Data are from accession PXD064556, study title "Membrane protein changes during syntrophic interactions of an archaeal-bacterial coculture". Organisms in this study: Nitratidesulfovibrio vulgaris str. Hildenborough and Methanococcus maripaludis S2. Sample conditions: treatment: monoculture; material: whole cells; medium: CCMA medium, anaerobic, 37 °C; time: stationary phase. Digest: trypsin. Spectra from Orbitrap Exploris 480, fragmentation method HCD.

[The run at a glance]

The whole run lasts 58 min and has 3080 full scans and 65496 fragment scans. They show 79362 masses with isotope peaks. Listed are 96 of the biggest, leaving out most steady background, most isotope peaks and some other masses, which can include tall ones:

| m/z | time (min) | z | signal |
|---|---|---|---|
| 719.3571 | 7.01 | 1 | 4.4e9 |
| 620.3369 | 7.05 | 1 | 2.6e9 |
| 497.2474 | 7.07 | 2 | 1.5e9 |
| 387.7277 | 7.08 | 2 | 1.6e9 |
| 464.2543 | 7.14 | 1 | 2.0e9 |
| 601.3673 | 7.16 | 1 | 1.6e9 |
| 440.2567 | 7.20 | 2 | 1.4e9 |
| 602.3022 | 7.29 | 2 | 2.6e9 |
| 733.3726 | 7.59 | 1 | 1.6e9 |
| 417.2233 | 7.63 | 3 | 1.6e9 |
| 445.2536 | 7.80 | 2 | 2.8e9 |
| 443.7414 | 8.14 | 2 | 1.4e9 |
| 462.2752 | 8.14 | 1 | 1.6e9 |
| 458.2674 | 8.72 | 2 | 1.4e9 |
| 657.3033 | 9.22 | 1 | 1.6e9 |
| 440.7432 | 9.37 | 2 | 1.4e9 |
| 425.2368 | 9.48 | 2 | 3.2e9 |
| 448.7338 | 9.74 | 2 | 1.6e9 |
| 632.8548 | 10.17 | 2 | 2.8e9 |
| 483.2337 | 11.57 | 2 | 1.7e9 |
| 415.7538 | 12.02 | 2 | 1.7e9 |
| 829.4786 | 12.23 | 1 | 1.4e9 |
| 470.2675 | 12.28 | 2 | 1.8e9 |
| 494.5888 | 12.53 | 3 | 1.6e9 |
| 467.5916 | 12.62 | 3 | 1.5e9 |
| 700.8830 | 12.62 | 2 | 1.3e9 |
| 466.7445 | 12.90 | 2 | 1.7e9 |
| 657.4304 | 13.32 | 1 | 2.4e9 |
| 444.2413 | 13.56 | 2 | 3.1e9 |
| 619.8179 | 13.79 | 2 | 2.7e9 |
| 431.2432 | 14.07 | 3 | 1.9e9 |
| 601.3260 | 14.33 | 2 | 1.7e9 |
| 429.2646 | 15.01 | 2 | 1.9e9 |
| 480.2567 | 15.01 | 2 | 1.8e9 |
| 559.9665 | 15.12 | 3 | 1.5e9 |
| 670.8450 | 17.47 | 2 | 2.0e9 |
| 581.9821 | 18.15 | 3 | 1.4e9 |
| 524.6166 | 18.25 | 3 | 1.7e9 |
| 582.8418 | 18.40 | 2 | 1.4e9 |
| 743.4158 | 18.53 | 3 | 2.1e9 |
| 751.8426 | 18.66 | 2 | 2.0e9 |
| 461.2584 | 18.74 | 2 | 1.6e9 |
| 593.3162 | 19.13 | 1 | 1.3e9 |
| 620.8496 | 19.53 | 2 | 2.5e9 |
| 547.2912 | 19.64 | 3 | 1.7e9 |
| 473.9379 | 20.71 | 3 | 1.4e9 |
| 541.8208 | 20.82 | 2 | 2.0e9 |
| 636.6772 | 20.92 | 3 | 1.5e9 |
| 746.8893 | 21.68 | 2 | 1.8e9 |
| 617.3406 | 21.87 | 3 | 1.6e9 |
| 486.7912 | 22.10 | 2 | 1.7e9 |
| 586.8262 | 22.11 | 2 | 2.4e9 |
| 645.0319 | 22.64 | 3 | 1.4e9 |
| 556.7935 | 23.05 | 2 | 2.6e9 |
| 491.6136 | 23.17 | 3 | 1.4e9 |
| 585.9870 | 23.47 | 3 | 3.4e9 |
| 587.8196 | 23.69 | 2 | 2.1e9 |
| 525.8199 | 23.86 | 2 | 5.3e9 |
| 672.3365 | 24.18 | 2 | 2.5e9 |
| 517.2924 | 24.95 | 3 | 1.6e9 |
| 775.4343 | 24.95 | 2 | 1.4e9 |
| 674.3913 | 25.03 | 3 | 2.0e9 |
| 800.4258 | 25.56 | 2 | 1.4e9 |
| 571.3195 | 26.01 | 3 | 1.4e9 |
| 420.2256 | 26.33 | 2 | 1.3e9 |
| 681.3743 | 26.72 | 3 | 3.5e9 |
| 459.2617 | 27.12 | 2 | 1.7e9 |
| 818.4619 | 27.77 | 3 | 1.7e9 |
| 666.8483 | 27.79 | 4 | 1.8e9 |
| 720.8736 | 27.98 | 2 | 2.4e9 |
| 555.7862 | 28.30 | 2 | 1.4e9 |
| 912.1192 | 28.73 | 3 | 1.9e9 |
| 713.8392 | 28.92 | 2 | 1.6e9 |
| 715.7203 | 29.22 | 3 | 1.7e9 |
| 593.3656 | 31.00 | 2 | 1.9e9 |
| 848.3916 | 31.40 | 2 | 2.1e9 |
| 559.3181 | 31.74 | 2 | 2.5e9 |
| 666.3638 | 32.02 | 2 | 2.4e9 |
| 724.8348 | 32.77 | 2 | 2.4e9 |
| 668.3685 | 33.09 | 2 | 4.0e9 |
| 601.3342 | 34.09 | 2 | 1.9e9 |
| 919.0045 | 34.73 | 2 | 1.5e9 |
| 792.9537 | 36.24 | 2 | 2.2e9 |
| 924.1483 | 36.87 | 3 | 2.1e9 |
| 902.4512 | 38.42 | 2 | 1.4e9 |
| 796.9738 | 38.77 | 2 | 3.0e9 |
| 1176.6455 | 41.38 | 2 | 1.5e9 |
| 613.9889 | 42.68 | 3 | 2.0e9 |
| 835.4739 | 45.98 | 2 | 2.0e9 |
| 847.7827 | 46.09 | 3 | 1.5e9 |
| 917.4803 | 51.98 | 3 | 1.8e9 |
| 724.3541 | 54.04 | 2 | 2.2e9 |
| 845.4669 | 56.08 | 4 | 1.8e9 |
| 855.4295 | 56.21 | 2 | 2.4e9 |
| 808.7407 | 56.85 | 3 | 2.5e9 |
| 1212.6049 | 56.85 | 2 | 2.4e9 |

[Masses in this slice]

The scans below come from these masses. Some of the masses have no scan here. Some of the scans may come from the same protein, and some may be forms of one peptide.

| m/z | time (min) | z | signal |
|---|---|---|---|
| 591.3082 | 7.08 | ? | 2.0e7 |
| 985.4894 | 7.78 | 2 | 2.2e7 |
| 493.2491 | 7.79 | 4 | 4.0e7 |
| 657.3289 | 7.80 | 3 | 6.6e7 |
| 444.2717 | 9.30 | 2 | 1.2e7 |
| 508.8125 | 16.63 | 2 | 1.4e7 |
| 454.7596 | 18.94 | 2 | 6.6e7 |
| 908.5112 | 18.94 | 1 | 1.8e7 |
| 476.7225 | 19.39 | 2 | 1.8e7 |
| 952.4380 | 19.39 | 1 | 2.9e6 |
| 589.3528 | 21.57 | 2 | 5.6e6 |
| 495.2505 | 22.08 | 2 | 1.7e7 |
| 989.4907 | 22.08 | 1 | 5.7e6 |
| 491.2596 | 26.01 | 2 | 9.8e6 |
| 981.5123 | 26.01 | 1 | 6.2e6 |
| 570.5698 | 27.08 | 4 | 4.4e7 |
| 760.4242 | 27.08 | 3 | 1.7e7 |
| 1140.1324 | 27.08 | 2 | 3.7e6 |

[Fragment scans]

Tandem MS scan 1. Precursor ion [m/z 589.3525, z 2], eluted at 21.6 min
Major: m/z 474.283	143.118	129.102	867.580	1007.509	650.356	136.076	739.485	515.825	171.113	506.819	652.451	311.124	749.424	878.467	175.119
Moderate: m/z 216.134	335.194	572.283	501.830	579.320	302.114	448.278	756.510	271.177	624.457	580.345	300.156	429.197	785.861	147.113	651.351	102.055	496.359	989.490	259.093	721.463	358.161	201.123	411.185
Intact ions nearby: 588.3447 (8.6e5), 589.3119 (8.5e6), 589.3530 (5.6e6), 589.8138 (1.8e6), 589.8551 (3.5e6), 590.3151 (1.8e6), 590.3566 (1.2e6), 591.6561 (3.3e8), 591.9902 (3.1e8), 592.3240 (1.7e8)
Call: IRIIGVSKYE (confidence 0.99)
Assignments:
867.58  b8
136.08  immonium Y
739.49  b7
515.83  b9 2+
506.82  b9-H2O 2+
652.45  b6
311.12  y2
624.46  a6
580.35  precursor-H2O 2+
102.06  immonium E
496.36  b4

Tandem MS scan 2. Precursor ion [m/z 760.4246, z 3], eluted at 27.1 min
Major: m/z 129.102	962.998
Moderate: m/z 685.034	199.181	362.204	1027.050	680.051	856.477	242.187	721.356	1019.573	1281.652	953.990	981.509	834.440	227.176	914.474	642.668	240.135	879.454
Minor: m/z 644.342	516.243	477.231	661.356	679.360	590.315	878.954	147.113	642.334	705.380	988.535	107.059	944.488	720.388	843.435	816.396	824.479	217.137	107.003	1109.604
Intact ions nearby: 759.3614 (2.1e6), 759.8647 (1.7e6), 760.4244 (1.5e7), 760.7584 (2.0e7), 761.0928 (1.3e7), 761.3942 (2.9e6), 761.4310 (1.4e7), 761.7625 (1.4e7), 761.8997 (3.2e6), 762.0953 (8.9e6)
Call: LLKPAAFEKGDKFIMLDGSAK (confidence 0.99)
Assignments:
129.10  y1-H2O
963.00  y18 2+
685.03  y19 3+
199.18  a2
362.20  y4
1027.05  y19 2+
242.19  internal LK
721.36  y7
1281.65  y12
953.99  y18-H2O 2+
981.51  y9
834.44  y8
227.18  b2
914.47  y17 2+
642.67  y18 3+ iso1
240.14  internal PAA
879.45  y16 2+ iso1
644.34  internal PAAFEK
516.24  internal PAAFE
477.23  y5
590.32  y6
878.95  y16 2+
147.11  y1
642.33  y18 3+
705.38  y13 2+
843.44  y15 2+
1109.60  y10

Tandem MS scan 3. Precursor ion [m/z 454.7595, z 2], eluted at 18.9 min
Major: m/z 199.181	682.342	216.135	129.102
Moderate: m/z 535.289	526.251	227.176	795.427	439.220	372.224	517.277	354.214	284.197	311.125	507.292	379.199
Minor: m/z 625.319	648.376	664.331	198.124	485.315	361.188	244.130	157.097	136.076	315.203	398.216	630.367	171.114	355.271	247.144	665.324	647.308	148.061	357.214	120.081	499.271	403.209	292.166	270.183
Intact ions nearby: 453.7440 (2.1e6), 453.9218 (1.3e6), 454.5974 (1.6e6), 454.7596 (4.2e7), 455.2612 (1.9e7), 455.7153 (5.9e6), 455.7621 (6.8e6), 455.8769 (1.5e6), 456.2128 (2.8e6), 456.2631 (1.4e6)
Call: IIGVSKYE (confidence 0.99)
Assignments:
199.18  a2
682.34  y6
216.14  internal SK
129.10  internal GV-CO
526.25  y4
227.18  b2
795.43  y7
439.22  y3
372.22  b7-H2O 2+
284.20  b3
311.13  y2
379.20  internal SKY
625.32  y5
664.33  y6-H2O
198.12  internal SK-H2O
361.19  internal SKY-H2O
244.13  internal GVS
157.10  internal GV
136.08  immonium Y
315.20  internal VSK
398.22  y7 2+
171.11  internal IG
148.06  y1
357.21  internal IGVS
292.17  internal KY
270.18  internal IGV

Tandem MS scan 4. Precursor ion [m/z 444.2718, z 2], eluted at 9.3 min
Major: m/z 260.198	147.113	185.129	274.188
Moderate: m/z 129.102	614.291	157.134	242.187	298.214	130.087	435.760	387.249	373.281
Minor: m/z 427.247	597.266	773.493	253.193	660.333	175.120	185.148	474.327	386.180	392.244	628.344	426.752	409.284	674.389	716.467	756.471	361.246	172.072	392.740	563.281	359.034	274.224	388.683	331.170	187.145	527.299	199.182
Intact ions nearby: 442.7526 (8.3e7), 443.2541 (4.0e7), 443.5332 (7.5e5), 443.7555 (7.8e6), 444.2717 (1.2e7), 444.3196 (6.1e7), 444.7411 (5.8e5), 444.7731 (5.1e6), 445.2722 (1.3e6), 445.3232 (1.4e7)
Call: NGNKLTLK (confidence 0.99)
Assignments:
260.20  y2
147.11  y1
129.10  y1-H2O
242.19  y2-H2O
130.09  y1-NH3
435.76  precursor-NH3 2+
387.25  y7 2+
773.49  y7
474.33  y4
628.34  b6
716.47  y6
756.47  y7-NH3
361.25  y3
172.07  b2
527.30  b5

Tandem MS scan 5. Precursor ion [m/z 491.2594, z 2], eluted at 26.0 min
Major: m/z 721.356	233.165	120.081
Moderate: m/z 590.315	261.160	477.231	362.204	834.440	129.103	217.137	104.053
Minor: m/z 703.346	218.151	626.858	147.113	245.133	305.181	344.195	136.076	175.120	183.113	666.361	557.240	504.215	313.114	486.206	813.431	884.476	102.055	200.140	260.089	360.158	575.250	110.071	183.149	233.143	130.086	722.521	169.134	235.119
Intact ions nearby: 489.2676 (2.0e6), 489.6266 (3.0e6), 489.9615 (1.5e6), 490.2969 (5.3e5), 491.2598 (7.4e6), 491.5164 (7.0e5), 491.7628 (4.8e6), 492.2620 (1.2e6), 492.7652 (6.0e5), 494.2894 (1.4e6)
Relative to scan 2, this peptide measures about 1297.75 Da lighter. Shared peaks include that scan's y1, y4, y5, y6, y7 and y8.
Call: FIMLDGSAK (confidence 0.99)
Assignments:
721.36  y7
233.17  a2
120.08  immonium F
590.32  y6
261.16  b2
477.23  y5
362.20  y4
834.44  y8
129.10  y1-H2O
217.14  internal IM-CO
104.05  immonium M
703.35  y7-H2O
218.15  y2
147.11  y1
245.13  internal IM
305.18  y3
344.20  y4-H2O
200.14  y2-H2O
260.09  internal DGS
360.16  internal MLD
130.09  y1-NH3

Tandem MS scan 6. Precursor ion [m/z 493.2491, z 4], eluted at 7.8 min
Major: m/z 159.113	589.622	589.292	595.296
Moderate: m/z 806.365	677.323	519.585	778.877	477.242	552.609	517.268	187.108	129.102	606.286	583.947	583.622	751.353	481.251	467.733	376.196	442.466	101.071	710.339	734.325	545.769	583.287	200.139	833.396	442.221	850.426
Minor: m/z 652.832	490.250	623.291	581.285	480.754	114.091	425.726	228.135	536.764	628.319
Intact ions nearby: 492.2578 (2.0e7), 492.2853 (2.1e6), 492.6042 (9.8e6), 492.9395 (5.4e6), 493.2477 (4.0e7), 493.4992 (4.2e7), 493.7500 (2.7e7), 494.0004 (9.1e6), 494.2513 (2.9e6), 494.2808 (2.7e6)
Call: SVQVHDRDVKEAETNSR (confidence 0.99)
Assignments:
159.11  a2
595.30  y15 3+
806.37  y7
677.32  y6
519.59  y13 3+
778.88  y13 2+
477.24  y4
552.61  y14 3+
517.27  y9 2+
187.11  b2
606.29  y5
467.73  y8 2+
376.20  y3
101.07  immonium Q
710.34  y12 2+
200.14  internal VQ-CO
652.83  y11 2+
228.14  internal VQ
628.32  y16 3+

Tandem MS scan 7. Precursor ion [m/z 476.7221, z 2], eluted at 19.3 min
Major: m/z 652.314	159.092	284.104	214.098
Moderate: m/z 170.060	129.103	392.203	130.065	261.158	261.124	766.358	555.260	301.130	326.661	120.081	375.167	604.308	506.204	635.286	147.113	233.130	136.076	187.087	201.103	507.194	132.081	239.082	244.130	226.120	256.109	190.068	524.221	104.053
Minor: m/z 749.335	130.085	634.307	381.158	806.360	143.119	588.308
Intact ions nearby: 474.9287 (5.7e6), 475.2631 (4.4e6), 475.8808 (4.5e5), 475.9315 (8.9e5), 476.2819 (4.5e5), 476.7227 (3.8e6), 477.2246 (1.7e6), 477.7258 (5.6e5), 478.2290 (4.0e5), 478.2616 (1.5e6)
Call: WNPYMNK (confidence 0.99)
Assignments:
652.31  y5
159.09  immonium W
284.10  b2-NH3
129.10  y1-H2O
261.16  y2
261.12  internal PY
766.36  y6
555.26  y4
301.13  b2
326.66  y5 2+
375.17  y3-NH3
506.20  internal NPYM
635.29  y5-NH3
147.11  y1
233.13  internal PY-CO
136.08  immonium Y
244.13  y2-NH3
104.05  immonium M
749.34  y6-NH3
130.09  y1-NH3
381.16  b3-NH3

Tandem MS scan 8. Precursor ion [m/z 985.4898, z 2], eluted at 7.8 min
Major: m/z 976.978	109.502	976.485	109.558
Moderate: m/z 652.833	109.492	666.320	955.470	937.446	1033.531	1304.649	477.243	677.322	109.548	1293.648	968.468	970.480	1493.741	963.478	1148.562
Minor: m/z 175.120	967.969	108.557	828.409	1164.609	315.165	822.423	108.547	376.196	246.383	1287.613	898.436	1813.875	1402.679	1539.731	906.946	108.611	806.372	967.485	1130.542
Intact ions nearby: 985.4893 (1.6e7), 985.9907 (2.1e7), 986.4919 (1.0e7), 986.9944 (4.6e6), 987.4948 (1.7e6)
The same neutral mass as scan 6, in a different charge state and at about the same time. Shared peaks include scan 6's y3, y4, y6, y7 and y11 2+.
Call: SVQVHDRDVKEAETNSR (confidence 0.99)
Assignments:
976.98  precursor-NH3 2+
976.49  precursor-H2O 2+
652.83  y11 2+
666.32  b6
937.45  b8
1033.53  y9
1304.65  y11
477.24  y4
677.32  y6
1293.65  b11
1493.74  b13
1148.56  y10
175.12  y1
828.41  y14 2+
1164.61  b10
315.17  b3
822.42  b7
376.20  y3
1287.61  y11-NH3
898.44  b16 2+
1402.68  y12-NH3
1539.73  y13-NH3
806.37  y7
1130.54  y10-H2O

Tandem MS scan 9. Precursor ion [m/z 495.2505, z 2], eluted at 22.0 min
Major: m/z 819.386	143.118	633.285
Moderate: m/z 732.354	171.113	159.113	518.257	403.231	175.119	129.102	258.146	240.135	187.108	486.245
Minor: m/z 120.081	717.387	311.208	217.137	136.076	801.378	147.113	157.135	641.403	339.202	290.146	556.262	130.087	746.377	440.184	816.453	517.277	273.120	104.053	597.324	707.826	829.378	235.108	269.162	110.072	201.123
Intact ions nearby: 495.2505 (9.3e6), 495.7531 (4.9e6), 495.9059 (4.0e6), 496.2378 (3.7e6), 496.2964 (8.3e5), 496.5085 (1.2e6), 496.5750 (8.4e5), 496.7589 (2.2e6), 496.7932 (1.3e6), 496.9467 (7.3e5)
Call: GISVDDLDR (confidence 0.99)
Assignments:
819.39  y7
143.12  a2
633.29  y5
732.35  y6
171.11  b2
159.11  internal SV-CO
518.26  y4
403.23  y3
175.12  y1
258.15  b3
240.14  b3-H2O
187.11  internal SV
486.25  precursor-H2O 2+
801.38  y7-H2O
339.20  b4-H2O
290.15  y2
273.12  y2-NH3
201.12  internal IS

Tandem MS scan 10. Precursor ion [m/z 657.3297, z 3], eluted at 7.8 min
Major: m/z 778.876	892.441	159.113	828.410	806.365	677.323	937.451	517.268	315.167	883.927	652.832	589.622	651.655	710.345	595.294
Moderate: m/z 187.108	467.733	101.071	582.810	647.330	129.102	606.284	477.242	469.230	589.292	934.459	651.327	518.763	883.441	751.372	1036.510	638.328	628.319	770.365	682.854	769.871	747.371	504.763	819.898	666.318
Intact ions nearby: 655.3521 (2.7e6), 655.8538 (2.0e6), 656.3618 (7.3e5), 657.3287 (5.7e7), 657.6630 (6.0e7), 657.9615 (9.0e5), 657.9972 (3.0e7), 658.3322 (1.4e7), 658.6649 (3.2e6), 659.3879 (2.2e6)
The same neutral mass as scan 6, in a different charge state and at about the same time. Shared peaks include scan 6's y7, y8 2+, y9 2+, y11 2+, y12 2+, y13 2+, y15 3+ and y16 3+.
Call: SVQVHDRDVKEAETNSR (confidence 0.99)
Assignments:
778.88  y13 2+
892.44  y15 2+
159.11  a2
828.41  y14 2+
806.37  y7
677.32  y6
937.45  b8
517.27  y9 2+
315.17  b3
883.93  y15-NH3 2+
652.83  y11 2+
651.66  precursor-NH3 3+
710.35  y12 2+
595.29  y15 3+
187.11  b2
467.73  y8 2+
101.07  immonium Q
582.81  b10 2+
647.33  b11 2+
606.28  y5
477.24  y4
469.23  b8 2+
934.46  y8
651.33  precursor-H2O 3+
518.76  b9 2+
883.44  y15-H2O 2+
1036.51  b9
638.33  b11-H2O 2+
628.32  y16 3+
770.37  y13-NH3 2+
682.85  b12 2+
769.87  y13-H2O 2+
747.37  b13 2+
819.90  y14-NH3 2+
666.32  b6

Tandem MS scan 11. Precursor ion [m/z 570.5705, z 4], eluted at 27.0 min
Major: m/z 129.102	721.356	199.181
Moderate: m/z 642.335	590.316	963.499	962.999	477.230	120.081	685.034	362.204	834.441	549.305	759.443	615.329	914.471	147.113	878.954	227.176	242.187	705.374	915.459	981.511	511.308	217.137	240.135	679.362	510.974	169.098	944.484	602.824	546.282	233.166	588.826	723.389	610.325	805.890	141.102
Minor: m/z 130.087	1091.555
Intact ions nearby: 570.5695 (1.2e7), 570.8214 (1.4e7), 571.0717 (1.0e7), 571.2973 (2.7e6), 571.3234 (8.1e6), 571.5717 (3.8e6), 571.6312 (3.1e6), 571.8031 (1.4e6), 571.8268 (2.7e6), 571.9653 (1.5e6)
The same neutral mass as scan 2, in a different charge state and at about the same time. Recurring here: that scan's y8, y9, y13 2+, y16 2+, y17 2+, y18 2+, y18 3+ and y19 3+.
Call: LLKPAAFEKGDKFIMLDGSAK (confidence 0.99)
Assignments:
129.10  y1-H2O
721.36  y7
199.18  a2
642.34  y18 3+
590.32  y6
963.50  y9-H2O
963.00  y18 2+
477.23  y5
120.08  immonium F
685.03  y19 3+
362.20  y4
834.44  y8
914.47  y17 2+
147.11  y1
878.95  y16 2+
227.18  b2
242.19  internal LK
705.37  y13 2+
981.51  y9
240.14  internal PAA
169.10  internal PA
141.10  internal PA-CO
130.09  y1-NH3

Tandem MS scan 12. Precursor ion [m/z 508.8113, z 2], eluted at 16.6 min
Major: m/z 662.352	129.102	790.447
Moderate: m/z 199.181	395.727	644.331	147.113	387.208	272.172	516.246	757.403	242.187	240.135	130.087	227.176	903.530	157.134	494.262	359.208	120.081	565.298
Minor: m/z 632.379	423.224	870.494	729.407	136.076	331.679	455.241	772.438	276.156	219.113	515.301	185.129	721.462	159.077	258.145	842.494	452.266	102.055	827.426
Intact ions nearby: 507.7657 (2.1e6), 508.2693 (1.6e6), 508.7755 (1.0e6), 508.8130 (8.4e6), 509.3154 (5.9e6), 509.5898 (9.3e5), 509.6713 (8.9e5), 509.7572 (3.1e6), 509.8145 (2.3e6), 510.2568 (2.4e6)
Relative to scan 2, this peptide measures about 1262.64 Da lighter. Recurring here: scan 2's b2 and y1. Shifted by that mass, divided by the ion's charge: scan 2's y18 2+ to 331.68 (y6 2+ here), y19 2+ to 395.73 (y7 2+ here).
Call: LLKPAAFEK (confidence 0.99)
Assignments:
662.35  y6
129.10  y1-H2O
790.45  y7
199.18  a2
395.73  y7 2+
147.11  y1
516.25  internal PAAFE
242.19  internal LK
240.14  internal PAA
130.09  y1-NH3
227.18  b2
903.53  y8
494.26  y4
120.08  immonium F
565.30  y5
423.22  y3
331.68  y6 2+
772.44  y7-H2O
276.16  y2
219.11  internal AF
258.15  y2-H2O
452.27  y8 2+
102.06  immonium E

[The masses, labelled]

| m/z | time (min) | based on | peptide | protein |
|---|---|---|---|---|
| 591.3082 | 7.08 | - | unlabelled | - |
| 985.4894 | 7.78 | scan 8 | SVQVHDRDVKEAETNSR | Elongation factor Tu, domain 2 (Q6LZ91) |
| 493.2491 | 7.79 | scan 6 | SVQVHDRDVKEAETNSR | Elongation factor Tu, domain 2 (Q6LZ91) |
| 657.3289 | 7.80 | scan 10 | SVQVHDRDVKEAETNSR | Elongation factor Tu, domain 2 (Q6LZ91) |
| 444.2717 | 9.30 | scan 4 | NGNKLTLK | Elongation factor Tu, domain 2 (Q6LZ91) |
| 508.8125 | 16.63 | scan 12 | LLKPAAFEK | Elongation factor Tu, domain 2 (Q6LZ91) |
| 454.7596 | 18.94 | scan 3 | IIGVSKYE | Elongation factor Tu, domain 2 (Q6LZ91) |
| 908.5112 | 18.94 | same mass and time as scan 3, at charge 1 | IIGVSKYE | Elongation factor Tu, domain 2 (Q6LZ91) |
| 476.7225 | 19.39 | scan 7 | WNPYMNK | Elongation factor Tu, domain 2 (Q6LZ91) |
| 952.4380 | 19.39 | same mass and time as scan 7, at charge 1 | WNPYMNK | Elongation factor Tu, domain 2 (Q6LZ91) |
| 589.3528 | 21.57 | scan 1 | IRIIGVSKYE | Elongation factor Tu, domain 2 (Q6LZ91) |
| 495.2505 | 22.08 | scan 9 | GISVDDLDR | Elongation factor Tu, domain 2 (Q6LZ91) |
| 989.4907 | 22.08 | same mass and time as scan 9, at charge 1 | GISVDDLDR | Elongation factor Tu, domain 2 (Q6LZ91) |
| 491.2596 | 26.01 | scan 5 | FIMLDGSAK | Elongation factor Tu, domain 2 (Q6LZ91) |
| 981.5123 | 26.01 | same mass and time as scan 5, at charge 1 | FIMLDGSAK | Elongation factor Tu, domain 2 (Q6LZ91) |
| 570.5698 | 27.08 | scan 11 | LLKPAAFEKGDKFIMLDGSAK | Elongation factor Tu, domain 2 (Q6LZ91) |
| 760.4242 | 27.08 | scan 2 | LLKPAAFEKGDKFIMLDGSAK | Elongation factor Tu, domain 2 (Q6LZ91) |
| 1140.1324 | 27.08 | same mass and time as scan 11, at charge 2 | LLKPAAFEKGDKFIMLDGSAK | Elongation factor Tu, domain 2 (Q6LZ91) |

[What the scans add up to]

- Scans 1, 2, 3, 4, 5, 6, 7, 8, 9, 10, 11 and 12: 9 peptides of Elongation factor Tu, domain 2 (MMP0738, Q6LZ91). These scans cover residues 188-204, 211-219, 240-246 and 271-309 of its 309 residues.